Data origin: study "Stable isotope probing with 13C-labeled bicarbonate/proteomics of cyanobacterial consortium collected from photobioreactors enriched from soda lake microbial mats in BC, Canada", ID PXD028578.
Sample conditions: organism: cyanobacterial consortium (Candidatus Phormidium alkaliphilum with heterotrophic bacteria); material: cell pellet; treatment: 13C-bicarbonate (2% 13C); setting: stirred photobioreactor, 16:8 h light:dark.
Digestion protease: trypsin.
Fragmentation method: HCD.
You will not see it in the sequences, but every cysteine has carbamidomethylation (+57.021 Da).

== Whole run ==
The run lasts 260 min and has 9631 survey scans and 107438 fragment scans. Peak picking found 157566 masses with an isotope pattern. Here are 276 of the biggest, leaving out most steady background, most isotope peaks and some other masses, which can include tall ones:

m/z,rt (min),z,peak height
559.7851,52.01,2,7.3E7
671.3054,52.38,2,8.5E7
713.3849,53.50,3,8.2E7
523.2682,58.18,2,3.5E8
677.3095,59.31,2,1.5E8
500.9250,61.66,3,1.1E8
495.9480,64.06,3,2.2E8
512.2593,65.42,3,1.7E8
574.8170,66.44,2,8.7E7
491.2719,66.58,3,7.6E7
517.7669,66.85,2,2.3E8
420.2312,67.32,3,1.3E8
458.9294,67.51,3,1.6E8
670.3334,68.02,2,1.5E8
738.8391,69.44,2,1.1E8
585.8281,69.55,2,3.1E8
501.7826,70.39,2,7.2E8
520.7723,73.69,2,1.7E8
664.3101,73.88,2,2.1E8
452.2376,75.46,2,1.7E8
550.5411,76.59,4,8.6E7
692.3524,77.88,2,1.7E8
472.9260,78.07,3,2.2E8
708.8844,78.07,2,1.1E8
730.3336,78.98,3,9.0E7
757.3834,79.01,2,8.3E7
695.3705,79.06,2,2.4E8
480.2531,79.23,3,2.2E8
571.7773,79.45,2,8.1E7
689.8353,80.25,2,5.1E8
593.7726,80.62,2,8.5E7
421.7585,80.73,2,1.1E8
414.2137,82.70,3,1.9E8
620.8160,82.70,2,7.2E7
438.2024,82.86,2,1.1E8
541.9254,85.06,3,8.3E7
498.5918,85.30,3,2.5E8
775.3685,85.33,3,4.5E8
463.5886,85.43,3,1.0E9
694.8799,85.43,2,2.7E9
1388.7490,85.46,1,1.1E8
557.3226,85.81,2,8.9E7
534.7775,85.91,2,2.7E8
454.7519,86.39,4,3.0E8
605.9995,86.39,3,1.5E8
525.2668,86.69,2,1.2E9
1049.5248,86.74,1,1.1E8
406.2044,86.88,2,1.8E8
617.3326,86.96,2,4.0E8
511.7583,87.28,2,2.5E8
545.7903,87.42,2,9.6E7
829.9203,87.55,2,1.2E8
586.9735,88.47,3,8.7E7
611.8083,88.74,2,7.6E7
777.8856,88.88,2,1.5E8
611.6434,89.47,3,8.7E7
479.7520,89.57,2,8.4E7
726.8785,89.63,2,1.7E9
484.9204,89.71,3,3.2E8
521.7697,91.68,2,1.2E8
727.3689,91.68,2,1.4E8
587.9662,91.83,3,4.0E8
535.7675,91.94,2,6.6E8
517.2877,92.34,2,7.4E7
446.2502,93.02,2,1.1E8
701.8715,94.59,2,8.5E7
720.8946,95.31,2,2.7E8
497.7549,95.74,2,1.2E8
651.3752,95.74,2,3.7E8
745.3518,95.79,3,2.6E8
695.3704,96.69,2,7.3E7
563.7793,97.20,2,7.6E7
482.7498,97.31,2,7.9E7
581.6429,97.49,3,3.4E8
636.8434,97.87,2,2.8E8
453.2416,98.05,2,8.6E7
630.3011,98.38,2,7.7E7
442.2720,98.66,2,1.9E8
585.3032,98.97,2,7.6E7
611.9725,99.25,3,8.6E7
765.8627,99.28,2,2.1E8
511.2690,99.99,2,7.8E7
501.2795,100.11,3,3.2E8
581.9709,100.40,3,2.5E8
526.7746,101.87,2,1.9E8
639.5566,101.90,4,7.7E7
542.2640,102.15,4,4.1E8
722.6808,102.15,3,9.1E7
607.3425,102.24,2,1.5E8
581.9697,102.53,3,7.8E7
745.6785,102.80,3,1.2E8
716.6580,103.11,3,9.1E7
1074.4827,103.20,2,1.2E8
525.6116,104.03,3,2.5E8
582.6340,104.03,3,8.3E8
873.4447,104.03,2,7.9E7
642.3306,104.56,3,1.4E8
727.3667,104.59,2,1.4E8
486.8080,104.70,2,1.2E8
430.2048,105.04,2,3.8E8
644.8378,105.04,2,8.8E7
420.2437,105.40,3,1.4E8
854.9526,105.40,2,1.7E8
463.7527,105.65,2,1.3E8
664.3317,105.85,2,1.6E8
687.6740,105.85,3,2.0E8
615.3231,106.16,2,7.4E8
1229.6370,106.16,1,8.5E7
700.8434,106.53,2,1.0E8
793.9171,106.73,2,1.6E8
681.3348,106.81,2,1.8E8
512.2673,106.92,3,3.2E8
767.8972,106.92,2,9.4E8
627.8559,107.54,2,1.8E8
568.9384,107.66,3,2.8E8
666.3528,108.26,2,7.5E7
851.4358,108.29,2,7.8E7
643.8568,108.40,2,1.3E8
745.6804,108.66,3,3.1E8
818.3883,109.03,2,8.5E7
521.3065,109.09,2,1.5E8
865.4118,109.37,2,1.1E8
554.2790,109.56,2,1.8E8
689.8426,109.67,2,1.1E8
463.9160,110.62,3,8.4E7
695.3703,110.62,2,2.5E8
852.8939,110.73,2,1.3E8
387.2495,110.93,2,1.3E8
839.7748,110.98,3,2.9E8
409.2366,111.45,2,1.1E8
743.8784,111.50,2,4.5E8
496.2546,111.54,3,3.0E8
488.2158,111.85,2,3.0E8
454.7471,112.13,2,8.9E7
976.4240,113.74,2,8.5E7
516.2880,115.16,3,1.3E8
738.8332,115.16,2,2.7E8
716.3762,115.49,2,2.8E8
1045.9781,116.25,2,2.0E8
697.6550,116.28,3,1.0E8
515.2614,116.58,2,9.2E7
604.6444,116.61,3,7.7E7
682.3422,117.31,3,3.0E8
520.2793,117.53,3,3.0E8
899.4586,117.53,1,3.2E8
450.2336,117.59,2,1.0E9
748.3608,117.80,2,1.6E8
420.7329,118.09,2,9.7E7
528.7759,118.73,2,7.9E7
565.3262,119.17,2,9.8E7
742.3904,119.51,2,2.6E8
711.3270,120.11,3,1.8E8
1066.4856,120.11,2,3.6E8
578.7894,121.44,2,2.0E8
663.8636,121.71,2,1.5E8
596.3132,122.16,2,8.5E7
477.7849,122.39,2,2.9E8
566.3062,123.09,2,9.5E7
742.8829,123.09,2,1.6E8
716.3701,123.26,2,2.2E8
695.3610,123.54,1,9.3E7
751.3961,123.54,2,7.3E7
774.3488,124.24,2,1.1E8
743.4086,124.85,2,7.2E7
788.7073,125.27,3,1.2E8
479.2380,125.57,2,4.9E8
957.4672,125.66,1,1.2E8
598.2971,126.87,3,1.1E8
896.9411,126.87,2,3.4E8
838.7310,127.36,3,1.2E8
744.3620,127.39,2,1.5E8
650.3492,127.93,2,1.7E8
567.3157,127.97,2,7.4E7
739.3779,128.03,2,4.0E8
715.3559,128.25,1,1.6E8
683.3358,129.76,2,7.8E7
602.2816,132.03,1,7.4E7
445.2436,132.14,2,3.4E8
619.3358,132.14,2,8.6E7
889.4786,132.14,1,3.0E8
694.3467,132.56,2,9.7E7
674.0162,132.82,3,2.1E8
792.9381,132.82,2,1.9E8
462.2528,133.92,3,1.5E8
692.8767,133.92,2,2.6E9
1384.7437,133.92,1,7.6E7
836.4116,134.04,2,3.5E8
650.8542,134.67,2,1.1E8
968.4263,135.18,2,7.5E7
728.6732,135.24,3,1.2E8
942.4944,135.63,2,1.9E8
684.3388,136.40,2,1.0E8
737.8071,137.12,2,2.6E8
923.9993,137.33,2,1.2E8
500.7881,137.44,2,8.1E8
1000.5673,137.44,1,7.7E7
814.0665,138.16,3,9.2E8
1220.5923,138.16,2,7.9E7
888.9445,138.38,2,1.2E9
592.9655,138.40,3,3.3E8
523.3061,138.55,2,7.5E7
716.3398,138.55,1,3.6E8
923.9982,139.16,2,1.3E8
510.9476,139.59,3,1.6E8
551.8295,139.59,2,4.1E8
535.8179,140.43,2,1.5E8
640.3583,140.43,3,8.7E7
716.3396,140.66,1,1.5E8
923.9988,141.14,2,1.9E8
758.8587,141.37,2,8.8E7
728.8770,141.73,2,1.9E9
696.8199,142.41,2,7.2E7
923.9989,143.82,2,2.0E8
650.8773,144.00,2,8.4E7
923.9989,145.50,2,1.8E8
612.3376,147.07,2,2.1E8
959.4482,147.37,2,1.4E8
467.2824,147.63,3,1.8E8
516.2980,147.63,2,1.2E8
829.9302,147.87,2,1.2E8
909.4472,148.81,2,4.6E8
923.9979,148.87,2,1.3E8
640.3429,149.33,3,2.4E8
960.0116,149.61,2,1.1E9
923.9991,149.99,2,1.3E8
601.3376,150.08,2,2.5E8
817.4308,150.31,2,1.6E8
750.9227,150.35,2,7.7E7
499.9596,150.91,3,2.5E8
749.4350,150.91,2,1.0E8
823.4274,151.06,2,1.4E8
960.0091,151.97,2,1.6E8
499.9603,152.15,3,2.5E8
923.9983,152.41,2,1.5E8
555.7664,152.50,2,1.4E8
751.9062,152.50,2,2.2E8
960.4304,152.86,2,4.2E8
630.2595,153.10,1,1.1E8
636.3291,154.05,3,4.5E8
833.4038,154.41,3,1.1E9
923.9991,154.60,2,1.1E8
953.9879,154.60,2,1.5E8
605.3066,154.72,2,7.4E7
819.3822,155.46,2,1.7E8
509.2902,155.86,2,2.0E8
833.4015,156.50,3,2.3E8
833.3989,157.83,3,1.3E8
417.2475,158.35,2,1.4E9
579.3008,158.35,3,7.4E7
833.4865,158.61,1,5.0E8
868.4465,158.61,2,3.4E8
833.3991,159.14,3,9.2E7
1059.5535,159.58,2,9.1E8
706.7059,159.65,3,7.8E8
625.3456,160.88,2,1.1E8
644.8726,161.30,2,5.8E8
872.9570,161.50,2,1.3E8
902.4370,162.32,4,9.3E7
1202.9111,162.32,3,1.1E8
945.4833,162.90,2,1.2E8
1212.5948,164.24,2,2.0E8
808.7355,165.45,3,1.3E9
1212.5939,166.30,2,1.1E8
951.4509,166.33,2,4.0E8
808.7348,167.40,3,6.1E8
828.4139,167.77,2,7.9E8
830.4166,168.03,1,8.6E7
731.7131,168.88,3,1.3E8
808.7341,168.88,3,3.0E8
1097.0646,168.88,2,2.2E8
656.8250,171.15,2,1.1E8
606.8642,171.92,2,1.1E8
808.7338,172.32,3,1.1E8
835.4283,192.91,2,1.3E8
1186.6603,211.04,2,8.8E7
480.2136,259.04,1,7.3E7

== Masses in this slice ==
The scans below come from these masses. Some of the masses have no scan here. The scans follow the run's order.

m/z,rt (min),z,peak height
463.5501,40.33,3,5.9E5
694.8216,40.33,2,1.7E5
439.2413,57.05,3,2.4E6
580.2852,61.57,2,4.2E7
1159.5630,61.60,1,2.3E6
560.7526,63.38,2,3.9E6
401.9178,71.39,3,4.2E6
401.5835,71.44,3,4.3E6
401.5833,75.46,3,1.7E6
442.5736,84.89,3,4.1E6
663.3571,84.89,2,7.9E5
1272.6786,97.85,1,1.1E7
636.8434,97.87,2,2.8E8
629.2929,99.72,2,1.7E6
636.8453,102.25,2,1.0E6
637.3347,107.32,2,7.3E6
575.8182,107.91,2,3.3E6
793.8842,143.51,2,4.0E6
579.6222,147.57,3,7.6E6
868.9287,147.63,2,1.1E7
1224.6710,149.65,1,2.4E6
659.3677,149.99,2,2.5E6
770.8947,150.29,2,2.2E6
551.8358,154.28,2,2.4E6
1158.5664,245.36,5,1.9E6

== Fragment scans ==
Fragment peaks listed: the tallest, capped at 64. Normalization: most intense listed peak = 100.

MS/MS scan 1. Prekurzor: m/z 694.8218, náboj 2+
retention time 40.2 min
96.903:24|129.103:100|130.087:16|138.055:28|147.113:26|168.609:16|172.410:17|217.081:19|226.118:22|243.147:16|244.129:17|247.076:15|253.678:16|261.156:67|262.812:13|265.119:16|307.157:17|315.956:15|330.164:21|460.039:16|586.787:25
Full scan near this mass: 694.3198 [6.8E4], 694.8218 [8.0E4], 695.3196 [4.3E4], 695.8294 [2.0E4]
Peak identities:
mz,ion
129.103,y1-H2O
130.087,y1-NH3
147.113,y1
217.081,b2
243.147,y2-H2O
244.129,y2-NH3
261.156,y2
330.164,b3
Top hit: TDLESHEESVNK as its M+1 isotope
Assignment confidence: medium, 80%
Not ruled out: -

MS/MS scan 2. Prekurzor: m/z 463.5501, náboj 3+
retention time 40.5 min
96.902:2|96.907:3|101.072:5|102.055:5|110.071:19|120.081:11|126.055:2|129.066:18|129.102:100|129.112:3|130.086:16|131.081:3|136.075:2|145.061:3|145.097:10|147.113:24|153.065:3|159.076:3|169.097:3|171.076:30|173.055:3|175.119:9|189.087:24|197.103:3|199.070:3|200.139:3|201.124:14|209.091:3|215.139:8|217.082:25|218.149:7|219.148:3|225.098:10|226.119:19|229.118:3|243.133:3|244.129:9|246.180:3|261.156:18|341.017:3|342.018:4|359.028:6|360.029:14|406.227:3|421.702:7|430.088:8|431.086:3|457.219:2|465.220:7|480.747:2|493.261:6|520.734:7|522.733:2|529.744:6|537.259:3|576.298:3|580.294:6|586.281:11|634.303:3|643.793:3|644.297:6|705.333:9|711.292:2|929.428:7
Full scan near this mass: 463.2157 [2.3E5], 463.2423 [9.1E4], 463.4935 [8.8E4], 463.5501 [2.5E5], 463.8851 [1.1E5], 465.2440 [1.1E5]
Peak identities:
mz,ion
102.055,imm. E
110.071,imm. H
129.102,y1-H2O
130.086,y1-NH3
131.081,y2++
147.113,y1
189.087,a2
199.070,b2-H2O
217.082,b2
244.129,y2-NH3
261.156,y2
421.702,y7++
457.219,p-H2O+++
465.220,y8++
520.734,y9-H2O++
529.744,y9++
576.298,y5
586.281,y10++
643.793,y11++
644.297,y11++ M+1
705.333,y6
929.428,y8
Top hit: TDLESHEESVNK as its M+1 isotope
Assignment confidence: high, 99%
Not ruled out: -

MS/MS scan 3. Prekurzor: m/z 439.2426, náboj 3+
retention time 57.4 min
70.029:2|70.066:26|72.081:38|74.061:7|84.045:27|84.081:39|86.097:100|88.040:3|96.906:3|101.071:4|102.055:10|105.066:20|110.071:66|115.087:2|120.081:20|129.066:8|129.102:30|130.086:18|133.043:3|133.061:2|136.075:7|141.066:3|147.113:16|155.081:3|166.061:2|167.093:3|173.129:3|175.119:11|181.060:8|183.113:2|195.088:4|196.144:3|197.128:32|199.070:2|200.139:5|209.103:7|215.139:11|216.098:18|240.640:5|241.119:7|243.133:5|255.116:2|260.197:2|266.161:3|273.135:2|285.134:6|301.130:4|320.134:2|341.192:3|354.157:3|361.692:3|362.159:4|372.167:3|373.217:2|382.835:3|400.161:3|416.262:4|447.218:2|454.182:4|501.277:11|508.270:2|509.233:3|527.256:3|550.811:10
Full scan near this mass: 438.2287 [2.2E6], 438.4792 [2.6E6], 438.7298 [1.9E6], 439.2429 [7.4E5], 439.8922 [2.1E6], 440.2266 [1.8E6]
Peak identities: no assignments
Top hit: no reliable match

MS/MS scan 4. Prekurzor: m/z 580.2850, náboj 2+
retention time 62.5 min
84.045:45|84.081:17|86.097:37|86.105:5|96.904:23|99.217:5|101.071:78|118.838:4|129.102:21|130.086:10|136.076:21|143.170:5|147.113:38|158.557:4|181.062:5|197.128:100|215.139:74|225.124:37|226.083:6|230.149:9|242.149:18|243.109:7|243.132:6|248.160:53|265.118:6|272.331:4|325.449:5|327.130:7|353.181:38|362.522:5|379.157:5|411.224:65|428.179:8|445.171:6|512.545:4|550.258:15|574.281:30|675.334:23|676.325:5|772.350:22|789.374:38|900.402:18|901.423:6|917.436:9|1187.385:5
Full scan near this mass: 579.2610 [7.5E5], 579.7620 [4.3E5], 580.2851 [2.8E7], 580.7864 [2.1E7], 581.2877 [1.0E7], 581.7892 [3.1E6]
Peak identities:
mz,ion
84.045,imm. E-H2O
84.081,imm. K-NH3
86.097,imm. L/I
101.071,imm. Q
129.102,y1-H2O
130.086,y1-NH3
136.076,imm. Y
147.113,y1
215.139,a2
225.124,b2-H2O
230.149,y2-H2O
242.149,internal LQ
243.109,internal QN
243.132,b2
248.160,y2
265.118,internal TY
353.181,b3-H2O
379.157,internal NTY
411.224,y3
428.179,internal TYY
574.281,y4
675.334,y5
772.350,y6-NH3
789.374,y6
900.402,y7-NH3
917.436,y7
Top hit: ELQNTYYTK
Assignment confidence: high, 99%
Not ruled out: -

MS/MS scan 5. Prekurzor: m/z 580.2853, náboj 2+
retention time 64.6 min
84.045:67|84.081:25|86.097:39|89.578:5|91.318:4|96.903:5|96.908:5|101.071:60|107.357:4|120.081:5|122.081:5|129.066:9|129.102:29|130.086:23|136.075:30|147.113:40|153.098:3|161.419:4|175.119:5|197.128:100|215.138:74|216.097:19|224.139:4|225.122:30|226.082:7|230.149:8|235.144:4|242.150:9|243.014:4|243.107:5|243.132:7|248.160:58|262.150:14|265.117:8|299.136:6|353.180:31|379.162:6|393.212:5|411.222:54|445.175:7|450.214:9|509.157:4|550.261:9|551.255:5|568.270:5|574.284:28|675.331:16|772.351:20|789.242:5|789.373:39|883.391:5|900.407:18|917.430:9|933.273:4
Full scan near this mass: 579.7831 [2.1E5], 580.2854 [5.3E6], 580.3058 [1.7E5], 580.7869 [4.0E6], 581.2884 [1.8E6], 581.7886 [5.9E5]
Same precursor as scan 4, but 2 min later. The peaks in common include that scan's b2, y1, y2, y3, y4, y5, y6 and y7.
Peak identities:
mz,ion
84.045,imm. E-H2O
84.081,imm. K-NH3
86.097,imm. L/I
101.071,imm. Q
129.102,y1-H2O
130.086,y1-NH3
136.075,imm. Y
147.113,y1
215.138,a2
216.097,internal NT
225.122,b2-H2O
230.149,y2-H2O
242.150,internal LQ
243.107,internal QN
243.132,b2
248.160,y2
265.117,internal TY
353.180,b3-H2O
379.162,internal NTY
393.212,y3-H2O
411.222,y3
450.214,y7-H2O++
568.270,b5-H2O
574.284,y4
675.331,y5
772.351,y6-NH3
789.373,y6
900.407,y7-NH3
917.430,y7
Top hit: ELQNTYYTK
Assignment confidence: high, 99%
Not ruled out: -

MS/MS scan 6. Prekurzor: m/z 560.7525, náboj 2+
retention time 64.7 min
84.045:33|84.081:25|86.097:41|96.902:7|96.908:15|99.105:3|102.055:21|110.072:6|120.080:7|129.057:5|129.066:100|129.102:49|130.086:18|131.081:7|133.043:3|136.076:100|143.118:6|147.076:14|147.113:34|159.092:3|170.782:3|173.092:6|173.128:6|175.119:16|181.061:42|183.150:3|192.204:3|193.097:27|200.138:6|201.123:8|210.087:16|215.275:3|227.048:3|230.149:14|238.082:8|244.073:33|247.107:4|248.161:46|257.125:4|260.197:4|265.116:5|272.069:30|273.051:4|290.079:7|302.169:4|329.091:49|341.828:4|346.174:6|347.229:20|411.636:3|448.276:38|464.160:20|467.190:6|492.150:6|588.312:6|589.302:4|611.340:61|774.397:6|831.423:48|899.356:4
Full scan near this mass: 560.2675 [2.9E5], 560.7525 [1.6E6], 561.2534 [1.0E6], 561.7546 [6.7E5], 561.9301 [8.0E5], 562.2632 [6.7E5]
Peak identities:
mz,ion
84.045,imm. E-H2O
84.081,imm. K-NH3
102.055,a1
129.102,y1-H2O
130.086,y1-NH3
133.043,imm. C(cam)
136.076,imm. Y
147.113,y1
173.128,internal TV-CO
201.123,internal TV
230.149,y2-H2O
247.107,internal YT-H2O
248.161,y2
265.116,internal YT
272.069,b2-H2O
290.079,b2
302.169,internal TVT
329.091,b3-H2O
347.229,y3
448.276,y4
492.150,b4-H2O
611.340,y5
774.397,y6
831.423,y7
Top hit: ECGYYTVTK
Assignment confidence: high, 99%
Not ruled out: -

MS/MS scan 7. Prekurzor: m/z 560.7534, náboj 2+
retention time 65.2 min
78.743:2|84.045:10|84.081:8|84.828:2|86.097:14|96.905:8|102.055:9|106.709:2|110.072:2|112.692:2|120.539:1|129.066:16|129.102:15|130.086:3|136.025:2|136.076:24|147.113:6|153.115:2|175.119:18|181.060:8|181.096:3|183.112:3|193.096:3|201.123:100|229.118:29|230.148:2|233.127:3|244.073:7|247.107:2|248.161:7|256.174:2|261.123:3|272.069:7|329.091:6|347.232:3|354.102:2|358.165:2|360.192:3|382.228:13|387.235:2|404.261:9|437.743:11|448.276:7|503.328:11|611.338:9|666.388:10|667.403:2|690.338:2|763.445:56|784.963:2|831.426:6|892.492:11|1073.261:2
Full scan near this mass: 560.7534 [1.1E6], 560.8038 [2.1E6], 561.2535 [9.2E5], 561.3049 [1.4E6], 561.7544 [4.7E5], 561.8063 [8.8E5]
The same precursor as scan 6. Recurring here: scan 6's y1, y2, y3, y4, y5 and y7.
Peak identities:
mz,ion
84.045,imm. E-H2O
84.081,imm. K-NH3
102.055,a1
129.102,y1-H2O
130.086,y1-NH3
136.076,imm. Y
147.113,y1
230.148,y2-H2O
248.161,y2
272.069,b2-H2O
329.091,b3-H2O
347.232,y3
448.276,y4
611.338,y5
831.426,y7
Top hit: ECGYYTVTK
Assignment confidence: high, 99%
Not ruled out: -
Further peaks fit a co-eluting peptide: DIEPYVTKR (2+, m/z 560.80): y1 175.119, b2 229.118, y3 404.261, y4 503.328, y6 763.445, y7 892.492

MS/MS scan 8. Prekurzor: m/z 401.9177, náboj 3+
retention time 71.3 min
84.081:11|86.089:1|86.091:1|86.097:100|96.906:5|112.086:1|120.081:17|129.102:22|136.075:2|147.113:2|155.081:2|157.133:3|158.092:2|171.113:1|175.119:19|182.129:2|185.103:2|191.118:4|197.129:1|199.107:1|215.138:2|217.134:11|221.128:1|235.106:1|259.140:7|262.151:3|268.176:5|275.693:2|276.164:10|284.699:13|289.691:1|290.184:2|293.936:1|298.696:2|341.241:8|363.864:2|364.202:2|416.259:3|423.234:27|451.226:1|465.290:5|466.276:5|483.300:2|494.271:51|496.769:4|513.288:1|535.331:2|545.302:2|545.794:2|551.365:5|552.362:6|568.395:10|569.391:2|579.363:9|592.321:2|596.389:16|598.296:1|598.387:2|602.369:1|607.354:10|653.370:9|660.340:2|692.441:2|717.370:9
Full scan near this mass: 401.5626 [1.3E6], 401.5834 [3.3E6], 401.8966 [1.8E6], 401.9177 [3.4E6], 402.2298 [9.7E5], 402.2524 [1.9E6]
Peak identities:
mz,ion
84.081,imm. K-NH3
86.097,imm. L/I
112.086,imm. R-NH3
120.081,imm. F
158.092,y1-NH3
171.113,internal PT-CO
175.119,y1
197.129,internal TL-H2O
199.107,internal PT
215.138,internal TL
259.140,y2-NH3
268.176,b2-NH3
276.164,y2
289.691,b5-H2O++
290.184,b5-NH3++
298.696,b5++
423.234,y3
465.290,b4-H2O
466.276,b4-NH3
483.300,b4
494.271,y4
568.395,a5
579.363,b5-NH3
596.389,b5
607.354,y5
692.441,b6-NH3
Top hit: KRPTLIAFTR as its M+1 isotope
Assignment confidence: high, 99%
Not ruled out: -

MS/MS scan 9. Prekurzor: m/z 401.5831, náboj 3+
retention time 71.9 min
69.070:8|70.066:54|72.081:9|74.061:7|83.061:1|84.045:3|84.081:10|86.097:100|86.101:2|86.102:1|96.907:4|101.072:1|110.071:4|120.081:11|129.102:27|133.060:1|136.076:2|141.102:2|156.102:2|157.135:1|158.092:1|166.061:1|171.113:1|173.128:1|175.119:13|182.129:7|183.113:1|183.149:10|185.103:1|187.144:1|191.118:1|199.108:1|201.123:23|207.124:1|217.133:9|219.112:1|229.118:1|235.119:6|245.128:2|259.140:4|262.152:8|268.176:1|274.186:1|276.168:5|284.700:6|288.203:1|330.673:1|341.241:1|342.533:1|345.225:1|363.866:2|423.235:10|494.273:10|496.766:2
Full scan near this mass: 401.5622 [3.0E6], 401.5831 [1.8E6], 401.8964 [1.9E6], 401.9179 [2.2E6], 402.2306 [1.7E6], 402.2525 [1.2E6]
Peak identities:
mz,ion
70.066,imm. P
74.061,imm. T
84.081,imm. K-NH3
86.097,imm. L/I
120.081,imm. F
158.092,y1-NH3
171.113,internal PT-CO
175.119,y1
191.118,internal AF-CO
199.108,internal PT
219.112,internal AF
259.140,y2-NH3
268.176,b2-NH3
276.168,y2
423.235,y3
494.273,y4
Top hit: KRPTLIAFTR
Assignment confidence: medium, 70%
Not ruled out: -

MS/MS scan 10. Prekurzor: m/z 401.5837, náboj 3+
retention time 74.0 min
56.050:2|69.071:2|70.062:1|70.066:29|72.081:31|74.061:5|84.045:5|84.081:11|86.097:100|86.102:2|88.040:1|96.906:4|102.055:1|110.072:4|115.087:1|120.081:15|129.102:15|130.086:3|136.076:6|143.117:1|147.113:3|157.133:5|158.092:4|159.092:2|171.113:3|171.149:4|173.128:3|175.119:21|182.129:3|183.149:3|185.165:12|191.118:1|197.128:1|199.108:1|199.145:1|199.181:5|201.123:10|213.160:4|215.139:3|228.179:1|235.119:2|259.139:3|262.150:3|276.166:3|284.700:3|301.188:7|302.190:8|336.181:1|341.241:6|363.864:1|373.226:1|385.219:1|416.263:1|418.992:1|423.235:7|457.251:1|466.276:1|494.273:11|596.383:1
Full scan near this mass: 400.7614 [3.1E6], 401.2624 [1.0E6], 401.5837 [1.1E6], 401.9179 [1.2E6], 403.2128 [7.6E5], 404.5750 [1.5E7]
Peak identities:
mz,ion
70.066,imm. P
74.061,imm. T
84.081,imm. K-NH3
86.097,imm. L/I
120.081,imm. F
158.092,y1-NH3
171.113,internal PT-CO
175.119,y1
197.128,internal TL-H2O
199.108,internal PT
215.139,internal TL
259.139,y2-NH3
276.166,y2
423.235,y3
466.276,b4-NH3
494.273,y4
596.383,b5
Top hit: KRPTLIAFTR
Assignment confidence: fairly high, 85%
Not ruled out: -

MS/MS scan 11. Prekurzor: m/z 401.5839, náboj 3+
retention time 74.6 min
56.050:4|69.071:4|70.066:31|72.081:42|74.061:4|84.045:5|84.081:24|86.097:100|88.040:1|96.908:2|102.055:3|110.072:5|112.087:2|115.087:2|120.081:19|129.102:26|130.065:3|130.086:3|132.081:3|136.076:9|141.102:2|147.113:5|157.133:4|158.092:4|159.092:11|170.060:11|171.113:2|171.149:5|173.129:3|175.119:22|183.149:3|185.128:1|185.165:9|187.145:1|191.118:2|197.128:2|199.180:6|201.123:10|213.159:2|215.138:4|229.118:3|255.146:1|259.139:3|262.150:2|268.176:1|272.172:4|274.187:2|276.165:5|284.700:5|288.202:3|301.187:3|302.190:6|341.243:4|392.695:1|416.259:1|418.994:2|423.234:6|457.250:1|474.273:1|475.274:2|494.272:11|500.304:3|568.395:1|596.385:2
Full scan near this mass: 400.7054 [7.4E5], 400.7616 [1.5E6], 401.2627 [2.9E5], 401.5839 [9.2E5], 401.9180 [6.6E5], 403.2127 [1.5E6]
Same precursor as scan 10. Shared peaks include that scan's b5, y1, y2, y3 and y4.
Peak identities:
mz,ion
70.066,imm. P
74.061,imm. T
84.081,imm. K-NH3
86.097,imm. L/I
112.087,imm. R-NH3
120.081,imm. F
157.133,internal IA-CO
158.092,y1-NH3
175.119,y1
185.128,internal IA
187.145,internal TL-CO
197.128,internal TL-H2O
215.138,internal TL
259.139,y2-NH3
268.176,b2-NH3
276.165,y2
423.234,y3
494.272,y4
568.395,a5
596.385,b5
Top hit: KRPTLIAFTR
Assignment confidence: fairly high, 90%
Not ruled out: -

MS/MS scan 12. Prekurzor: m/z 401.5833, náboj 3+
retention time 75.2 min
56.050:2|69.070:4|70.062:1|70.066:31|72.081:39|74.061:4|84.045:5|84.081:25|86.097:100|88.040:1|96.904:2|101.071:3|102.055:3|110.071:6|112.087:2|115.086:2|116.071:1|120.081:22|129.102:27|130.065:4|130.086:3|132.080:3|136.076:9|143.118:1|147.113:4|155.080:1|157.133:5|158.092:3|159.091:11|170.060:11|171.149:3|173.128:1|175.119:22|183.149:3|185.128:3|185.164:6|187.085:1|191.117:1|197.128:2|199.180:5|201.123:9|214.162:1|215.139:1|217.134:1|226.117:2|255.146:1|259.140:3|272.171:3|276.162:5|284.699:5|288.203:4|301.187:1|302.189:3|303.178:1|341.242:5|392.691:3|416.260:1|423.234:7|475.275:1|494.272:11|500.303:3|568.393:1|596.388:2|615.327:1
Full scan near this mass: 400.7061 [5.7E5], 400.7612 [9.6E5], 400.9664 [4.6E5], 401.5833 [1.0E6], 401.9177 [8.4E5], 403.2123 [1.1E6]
Same precursor as scan 10. The peaks in common include that scan's b5, y1, y3 and y4.
Peak identities:
mz,ion
70.066,imm. P
74.061,imm. T
84.081,imm. K-NH3
86.097,imm. L/I
112.087,imm. R-NH3
120.081,imm. F
157.133,internal IA-CO
158.092,y1-NH3
175.119,y1
185.128,internal IA
197.128,internal TL-H2O
215.139,internal TL
259.140,y2-NH3
423.234,y3
494.272,y4
568.393,a5
596.388,b5
Top hit: KRPTLIAFTR
Assignment confidence: fairly high, 85%
Not ruled out: -

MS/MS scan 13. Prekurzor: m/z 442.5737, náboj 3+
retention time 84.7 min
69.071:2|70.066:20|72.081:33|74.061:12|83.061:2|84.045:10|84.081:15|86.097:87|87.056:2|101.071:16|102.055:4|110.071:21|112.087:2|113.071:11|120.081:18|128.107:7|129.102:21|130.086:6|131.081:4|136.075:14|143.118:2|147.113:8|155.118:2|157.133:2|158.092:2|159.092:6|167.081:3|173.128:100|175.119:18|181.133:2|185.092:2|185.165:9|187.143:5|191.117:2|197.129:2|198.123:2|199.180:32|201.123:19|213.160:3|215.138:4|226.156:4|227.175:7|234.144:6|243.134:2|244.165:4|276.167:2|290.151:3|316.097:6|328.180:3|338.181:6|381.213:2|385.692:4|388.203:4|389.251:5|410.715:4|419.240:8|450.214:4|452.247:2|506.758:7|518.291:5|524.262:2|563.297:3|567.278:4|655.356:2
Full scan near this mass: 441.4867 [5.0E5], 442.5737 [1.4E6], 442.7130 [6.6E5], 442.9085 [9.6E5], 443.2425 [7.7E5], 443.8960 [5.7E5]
Peak identities:
mz,ion
72.081,imm. V
74.061,a1
84.045,imm. E-H2O
86.097,imm. L/I
102.055,imm. E
110.071,imm. H
112.087,imm. R-NH3
158.092,y1-NH3
173.128,a2
175.119,y1
185.165,internal VL-CO
187.143,internal LT-CO
197.129,internal LT-H2O
199.180,internal LI-CO
201.123,b2
213.160,internal VL
215.138,internal LT
227.175,internal LI
243.134,internal IE
276.167,y2
328.180,y5++
385.692,y6++
389.251,y3
450.214,y7++
506.758,y8++
518.291,y4
563.297,y9++
655.356,y5
Top hit: TVLIEDHELTR
Assignment confidence: high, 99%
Not ruled out: -

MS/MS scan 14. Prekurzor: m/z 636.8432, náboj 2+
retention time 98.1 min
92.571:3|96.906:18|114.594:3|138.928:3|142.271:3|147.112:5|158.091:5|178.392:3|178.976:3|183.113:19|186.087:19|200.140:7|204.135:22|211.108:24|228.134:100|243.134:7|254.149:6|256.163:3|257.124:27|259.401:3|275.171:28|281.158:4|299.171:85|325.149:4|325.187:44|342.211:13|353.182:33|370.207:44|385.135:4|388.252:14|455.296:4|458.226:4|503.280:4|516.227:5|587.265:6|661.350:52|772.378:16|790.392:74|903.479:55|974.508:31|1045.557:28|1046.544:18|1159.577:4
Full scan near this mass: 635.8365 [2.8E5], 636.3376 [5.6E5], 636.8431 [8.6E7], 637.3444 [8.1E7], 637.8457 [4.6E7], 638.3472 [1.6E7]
Peak identities:
mz,ion
147.112,y1
158.091,internal NA-CO
186.087,internal NA
200.140,a2
204.135,y2
211.108,b2-NH3
228.134,b2
243.134,internal IE
256.163,internal AAI
257.124,internal NAA
275.171,y3
281.158,b3-H2O
299.171,b3
342.211,a4
353.182,b4-NH3
370.207,b4
388.252,y4
503.280,y5
661.350,y7
772.378,y8-H2O
790.392,y8
903.479,y9
974.508,y10
1045.557,y11
Top hit: LNAAIEGTDLAGK
Assignment confidence: high, 99%
Not ruled out: -

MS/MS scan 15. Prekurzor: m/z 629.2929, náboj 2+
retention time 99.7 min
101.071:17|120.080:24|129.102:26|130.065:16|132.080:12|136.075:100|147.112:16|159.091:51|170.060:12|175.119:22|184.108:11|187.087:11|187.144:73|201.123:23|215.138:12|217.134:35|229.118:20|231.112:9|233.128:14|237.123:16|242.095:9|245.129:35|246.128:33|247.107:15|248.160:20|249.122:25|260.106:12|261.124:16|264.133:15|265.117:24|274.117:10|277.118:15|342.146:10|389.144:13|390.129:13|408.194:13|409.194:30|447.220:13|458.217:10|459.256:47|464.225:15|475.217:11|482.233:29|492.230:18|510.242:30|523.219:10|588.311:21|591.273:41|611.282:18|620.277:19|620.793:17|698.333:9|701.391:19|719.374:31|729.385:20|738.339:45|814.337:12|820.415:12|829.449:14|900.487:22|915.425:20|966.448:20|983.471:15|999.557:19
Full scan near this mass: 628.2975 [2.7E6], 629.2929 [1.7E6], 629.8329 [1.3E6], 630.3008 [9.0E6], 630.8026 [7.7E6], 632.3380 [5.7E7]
Peak identities:
mz,ion
101.071,a1
120.080,imm. F
129.102,y1-H2O
136.075,imm. Y
147.112,y1
264.133,a2
274.117,b2-H2O
389.144,b3-H2O
390.129,b3-NH3
447.220,y5
475.217,y10-NH3++
591.273,y7
738.339,y8
966.448,y10
Top hit: QYDIFGSGGGEK
Assignment confidence: fairly high, 90%
Not ruled out: -
Further peaks fit a co-eluting peptide: QMVAQLGENIR (2+, m/z 629.83): y1 175.119, b2 260.106, y5 588.311, y6 701.391, y7 829.449, y8 900.487, y9 999.557

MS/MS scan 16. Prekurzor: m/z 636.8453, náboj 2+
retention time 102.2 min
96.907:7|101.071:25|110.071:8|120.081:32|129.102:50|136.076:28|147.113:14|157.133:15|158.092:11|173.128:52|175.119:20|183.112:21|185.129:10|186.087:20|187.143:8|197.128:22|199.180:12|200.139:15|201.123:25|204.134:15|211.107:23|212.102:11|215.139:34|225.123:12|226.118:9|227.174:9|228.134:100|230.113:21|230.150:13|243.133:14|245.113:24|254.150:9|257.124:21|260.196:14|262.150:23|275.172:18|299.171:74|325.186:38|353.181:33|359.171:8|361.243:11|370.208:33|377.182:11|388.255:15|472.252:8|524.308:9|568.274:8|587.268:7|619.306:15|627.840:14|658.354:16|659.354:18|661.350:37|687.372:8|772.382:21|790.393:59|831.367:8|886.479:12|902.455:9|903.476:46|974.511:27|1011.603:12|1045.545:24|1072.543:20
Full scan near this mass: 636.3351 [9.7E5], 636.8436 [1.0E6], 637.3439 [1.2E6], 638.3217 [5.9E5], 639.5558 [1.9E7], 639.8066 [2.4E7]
The same precursor as scan 14, but 4 min later. The peaks in common include scan 14's y2, y3, y4, y7, y8, y9, y10 and y11.
Peak identities:
mz,ion
129.102,y1-H2O
147.113,y1
157.133,internal AI-CO
158.092,internal NA-CO
185.129,internal AI
186.087,internal NA
200.139,a2
204.134,y2
211.107,b2-NH3
215.139,internal IE-CO
225.123,internal IE-H2O
228.134,b2
243.133,internal IE
257.124,internal NAA
275.172,y3
299.171,b3
353.181,b4-NH3
370.208,b4
388.255,y4
627.840,p-H2O++
661.350,y7
772.382,y8-H2O
790.393,y8
903.476,y9
974.511,y10
1045.545,y11
Top hit: LNAAIEGTDLAGK
Assignment confidence: high, 99%
Not ruled out: -

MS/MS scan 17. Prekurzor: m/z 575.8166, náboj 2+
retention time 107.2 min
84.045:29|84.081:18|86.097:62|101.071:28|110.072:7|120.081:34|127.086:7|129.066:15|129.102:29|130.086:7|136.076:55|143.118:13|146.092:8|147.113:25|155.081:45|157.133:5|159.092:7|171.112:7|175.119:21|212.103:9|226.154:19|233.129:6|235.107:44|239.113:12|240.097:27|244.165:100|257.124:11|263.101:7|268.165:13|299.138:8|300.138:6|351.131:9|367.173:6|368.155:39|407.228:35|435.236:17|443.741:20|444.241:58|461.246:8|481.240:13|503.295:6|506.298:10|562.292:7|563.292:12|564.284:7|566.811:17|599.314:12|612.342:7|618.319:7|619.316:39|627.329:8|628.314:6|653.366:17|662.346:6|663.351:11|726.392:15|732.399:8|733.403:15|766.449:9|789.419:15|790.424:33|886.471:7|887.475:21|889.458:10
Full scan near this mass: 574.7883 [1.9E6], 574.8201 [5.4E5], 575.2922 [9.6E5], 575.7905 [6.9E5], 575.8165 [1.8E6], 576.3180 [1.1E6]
Peak identities:
mz,ion
84.045,imm. Q-NH3
84.081,imm. K-NH3
86.097,imm. L/I
101.071,a1
120.081,imm. F
129.102,y1-H2O
130.086,y1-NH3
136.076,imm. Y
147.113,y1
226.154,y2-H2O
239.113,b2-H2O
240.097,b2-NH3
244.165,y2
257.124,b2
367.173,b3-H2O
368.155,b3-NH3
407.228,y3
481.240,b4-NH3
506.298,y4
566.811,p-H2O++
627.329,b5-H2O
628.314,b5-NH3
653.366,y5
726.392,b6-H2O
766.449,y6
889.458,b7-H2O
Top hit: QQQLFVYPK
Assignment confidence: high, 99%
Not ruled out: -

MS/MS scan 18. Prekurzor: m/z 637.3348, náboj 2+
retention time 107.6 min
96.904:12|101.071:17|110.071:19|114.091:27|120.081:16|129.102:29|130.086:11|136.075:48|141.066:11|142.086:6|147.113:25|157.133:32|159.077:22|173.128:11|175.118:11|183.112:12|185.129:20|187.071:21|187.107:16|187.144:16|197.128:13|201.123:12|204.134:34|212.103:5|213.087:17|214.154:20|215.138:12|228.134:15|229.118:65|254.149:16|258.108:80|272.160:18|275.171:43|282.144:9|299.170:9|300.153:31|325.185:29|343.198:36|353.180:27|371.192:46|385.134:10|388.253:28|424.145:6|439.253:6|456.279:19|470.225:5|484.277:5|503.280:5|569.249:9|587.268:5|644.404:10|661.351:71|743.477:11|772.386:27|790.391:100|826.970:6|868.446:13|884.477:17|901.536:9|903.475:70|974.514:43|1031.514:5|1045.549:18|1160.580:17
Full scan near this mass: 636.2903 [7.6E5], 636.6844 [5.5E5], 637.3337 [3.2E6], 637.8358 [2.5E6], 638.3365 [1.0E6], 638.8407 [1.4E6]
Relative to scan 16, the neutral mass is about 0.98 Da heavier. The peaks in common include scan 16's y2, y3, y4, y7, y8, y9, y10 and y11. Shifted by that mass: scan 16's b2 to 229.118, b3 to 300.153, b4 to 371.192.
Peak identities:
mz,ion
129.102,y1-H2O
130.086,y1-NH3
141.066,internal GT-H2O
147.113,y1
157.133,internal AI-CO
159.077,internal GT
185.129,internal AI
187.071,internal N[Deamidated]A
187.107,y2-NH3
201.123,a2
204.134,y2
229.118,b2
258.108,internal N[Deamidated]AA
272.160,a3
275.171,y3
282.144,b3-H2O
300.153,b3
343.198,a4
353.180,b4-H2O
371.192,b4
388.253,y4
456.279,a5
484.277,b5
503.280,y5
661.351,y7
772.386,y8-H2O
790.391,y8
903.475,y9
974.514,y10
1045.549,y11
1160.580,y12
Top hit: LN[Deamidated]AAIEGTDLAGK
Assignment confidence: high, 99%
Not ruled out: -

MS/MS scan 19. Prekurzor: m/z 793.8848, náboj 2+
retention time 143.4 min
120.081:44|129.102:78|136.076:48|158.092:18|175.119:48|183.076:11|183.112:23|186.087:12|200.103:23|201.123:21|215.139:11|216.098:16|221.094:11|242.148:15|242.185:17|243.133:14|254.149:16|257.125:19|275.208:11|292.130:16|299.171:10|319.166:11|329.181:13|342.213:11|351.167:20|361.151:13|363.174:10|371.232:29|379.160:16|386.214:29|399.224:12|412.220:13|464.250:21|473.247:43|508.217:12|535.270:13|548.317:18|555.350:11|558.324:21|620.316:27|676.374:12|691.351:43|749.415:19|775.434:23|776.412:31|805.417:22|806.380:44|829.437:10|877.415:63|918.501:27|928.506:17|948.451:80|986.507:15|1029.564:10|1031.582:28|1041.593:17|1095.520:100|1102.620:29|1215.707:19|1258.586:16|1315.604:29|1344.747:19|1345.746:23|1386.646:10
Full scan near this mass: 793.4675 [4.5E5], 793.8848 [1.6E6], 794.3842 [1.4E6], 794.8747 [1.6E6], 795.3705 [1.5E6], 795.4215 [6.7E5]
Peak identities:
mz,ion
120.081,imm. F
136.076,imm. Y
158.092,y1-NH3
175.119,y1
183.112,b2-H2O
201.123,b2
216.098,internal SAG
254.149,b3-H2O
292.130,internal AGY
329.181,b4
379.160,internal SAGY
386.214,y3
473.247,y4
620.316,y5
691.351,y6
806.380,y7
877.415,y8
948.451,y9
1095.520,y10
1258.586,y11
1315.604,y12
1386.646,y13
Top hit: LSAGYFAADAFSPNR
Assignment confidence: high, 99%
Not ruled out: -

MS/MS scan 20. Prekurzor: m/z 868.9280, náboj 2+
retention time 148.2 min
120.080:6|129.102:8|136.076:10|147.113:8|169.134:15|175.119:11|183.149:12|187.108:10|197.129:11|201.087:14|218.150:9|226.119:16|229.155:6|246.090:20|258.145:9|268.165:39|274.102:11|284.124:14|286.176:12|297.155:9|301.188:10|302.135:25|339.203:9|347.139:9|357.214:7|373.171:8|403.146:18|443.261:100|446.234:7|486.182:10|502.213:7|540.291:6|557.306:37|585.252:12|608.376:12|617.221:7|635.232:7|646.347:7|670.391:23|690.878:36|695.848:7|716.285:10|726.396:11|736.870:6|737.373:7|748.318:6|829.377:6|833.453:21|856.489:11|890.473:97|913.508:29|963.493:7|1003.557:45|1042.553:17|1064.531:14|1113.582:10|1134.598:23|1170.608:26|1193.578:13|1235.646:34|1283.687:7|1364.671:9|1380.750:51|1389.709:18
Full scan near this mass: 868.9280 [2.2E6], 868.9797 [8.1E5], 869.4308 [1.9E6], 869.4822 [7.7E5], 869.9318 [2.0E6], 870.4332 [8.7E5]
Peak identities:
mz,ion
129.102,y1-H2O
136.076,imm. Y
147.113,y1
187.108,b2
201.087,internal AE
218.150,y2
226.119,internal PQ
274.102,internal SDA
284.124,b3-H2O
297.155,internal PQA
302.135,b3
373.171,b4
403.146,internal SDAE
443.261,y4
502.213,b5
557.306,y5
585.252,b6-H2O
670.391,y6
716.285,b7-H2O
829.377,b8-H2O
833.453,y7
890.473,y8
1003.557,y9
1134.598,y10
1235.646,y11
Top hit: VSDAETMLGYINPQAK
Assignment confidence: high, 99%
Not ruled out: -

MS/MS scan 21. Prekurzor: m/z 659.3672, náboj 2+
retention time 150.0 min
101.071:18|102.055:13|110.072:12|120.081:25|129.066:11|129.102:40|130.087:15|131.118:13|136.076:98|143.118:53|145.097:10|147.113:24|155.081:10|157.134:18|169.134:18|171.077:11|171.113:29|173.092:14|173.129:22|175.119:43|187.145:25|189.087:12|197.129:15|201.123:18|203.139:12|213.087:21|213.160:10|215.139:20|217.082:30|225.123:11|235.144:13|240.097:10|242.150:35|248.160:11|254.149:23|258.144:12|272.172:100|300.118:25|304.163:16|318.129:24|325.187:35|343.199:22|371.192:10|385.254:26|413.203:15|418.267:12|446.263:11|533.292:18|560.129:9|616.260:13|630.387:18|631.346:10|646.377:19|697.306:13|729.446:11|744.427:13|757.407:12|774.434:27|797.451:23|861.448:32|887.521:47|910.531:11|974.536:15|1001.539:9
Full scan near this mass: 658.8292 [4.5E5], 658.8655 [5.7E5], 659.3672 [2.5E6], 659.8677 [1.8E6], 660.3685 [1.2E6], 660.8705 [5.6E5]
Peak identities:
mz,ion
101.071,imm. Q
129.102,y1-H2O
130.087,y1-NH3
147.113,y1
189.087,a2
217.082,b2
248.160,y2
300.118,b3-H2O
318.129,b3
413.203,b4-H2O
418.267,y4
533.292,y5
646.377,y6
757.407,y7-NH3
774.434,y7
887.521,y8
Top hit: TDTILQLDGLTK
Assignment confidence: high, 99%
Not ruled out: -

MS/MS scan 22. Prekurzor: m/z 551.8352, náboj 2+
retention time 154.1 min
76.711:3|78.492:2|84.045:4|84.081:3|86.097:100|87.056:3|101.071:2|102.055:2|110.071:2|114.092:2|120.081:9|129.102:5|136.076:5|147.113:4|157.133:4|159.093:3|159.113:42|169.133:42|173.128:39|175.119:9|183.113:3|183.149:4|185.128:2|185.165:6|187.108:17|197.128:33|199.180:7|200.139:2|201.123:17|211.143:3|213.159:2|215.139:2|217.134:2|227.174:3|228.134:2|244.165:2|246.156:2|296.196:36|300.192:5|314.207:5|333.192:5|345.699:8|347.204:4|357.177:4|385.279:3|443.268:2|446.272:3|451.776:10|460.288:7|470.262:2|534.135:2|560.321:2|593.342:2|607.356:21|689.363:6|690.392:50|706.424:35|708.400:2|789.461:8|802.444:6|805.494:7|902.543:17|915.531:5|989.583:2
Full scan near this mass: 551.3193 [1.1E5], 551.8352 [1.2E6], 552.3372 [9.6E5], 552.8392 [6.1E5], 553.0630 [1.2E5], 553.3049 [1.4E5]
Peak identities:
mz,ion
84.081,imm. K-NH3
86.097,imm. L/I
120.081,imm. F
129.102,y1-H2O
147.113,y1
159.093,imm. W
185.165,a2
213.159,b2
300.192,b3
333.192,y2
446.272,y3
560.321,internal LFIW
593.342,y4
706.424,y5
989.583,y8
Top hit: LVSPLFIWK
Assignment confidence: fairly high, 90%
Not ruled out: -

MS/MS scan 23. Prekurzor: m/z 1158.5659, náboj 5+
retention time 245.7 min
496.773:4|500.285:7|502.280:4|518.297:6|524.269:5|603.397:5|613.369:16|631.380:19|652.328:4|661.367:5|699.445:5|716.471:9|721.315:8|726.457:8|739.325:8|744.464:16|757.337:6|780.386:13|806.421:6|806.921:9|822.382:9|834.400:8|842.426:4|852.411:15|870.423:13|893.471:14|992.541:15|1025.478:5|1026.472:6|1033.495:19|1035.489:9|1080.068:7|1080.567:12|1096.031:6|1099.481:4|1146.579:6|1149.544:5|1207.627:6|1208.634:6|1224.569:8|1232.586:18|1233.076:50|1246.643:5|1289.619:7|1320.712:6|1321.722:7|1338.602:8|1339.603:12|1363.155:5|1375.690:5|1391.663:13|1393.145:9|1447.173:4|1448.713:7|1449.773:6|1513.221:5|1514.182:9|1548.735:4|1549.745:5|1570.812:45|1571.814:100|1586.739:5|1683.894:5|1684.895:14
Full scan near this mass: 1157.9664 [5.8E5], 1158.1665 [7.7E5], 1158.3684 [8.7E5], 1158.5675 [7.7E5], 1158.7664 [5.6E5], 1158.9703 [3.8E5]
Peak identities: no assignments
Top hit: no reliable match

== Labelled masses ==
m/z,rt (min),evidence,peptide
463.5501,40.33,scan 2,TDLESHEESVNK as its M+1 isotope
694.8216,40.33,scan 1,TDLESHEESVNK as its M+1 isotope (uncertain)
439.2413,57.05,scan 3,unlabelled
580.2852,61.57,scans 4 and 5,ELQNTYYTK
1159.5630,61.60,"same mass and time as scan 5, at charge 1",ELQNTYYTK
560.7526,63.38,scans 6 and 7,ECGYYTVTK
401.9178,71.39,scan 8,KRPTLIAFTR as its M+1 isotope
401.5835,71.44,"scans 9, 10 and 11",KRPTLIAFTR
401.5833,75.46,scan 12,KRPTLIAFTR
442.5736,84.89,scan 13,TVLIEDHELTR
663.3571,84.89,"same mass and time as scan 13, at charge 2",TVLIEDHELTR
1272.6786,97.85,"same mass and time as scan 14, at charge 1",LNAAIEGTDLAGK
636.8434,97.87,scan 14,LNAAIEGTDLAGK
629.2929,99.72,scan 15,QYDIFGSGGGEK
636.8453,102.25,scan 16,LNAAIEGTDLAGK
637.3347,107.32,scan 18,LN[Deamidated]AAIEGTDLAGK
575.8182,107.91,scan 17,QQQLFVYPK
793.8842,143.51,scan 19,LSAGYFAADAFSPNR
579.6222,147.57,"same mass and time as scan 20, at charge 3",VSDAETMLGYINPQAK
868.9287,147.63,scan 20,VSDAETMLGYINPQAK
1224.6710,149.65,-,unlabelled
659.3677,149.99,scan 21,TDTILQLDGLTK
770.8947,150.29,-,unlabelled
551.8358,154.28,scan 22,LVSPLFIWK
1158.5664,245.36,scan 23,unlabelled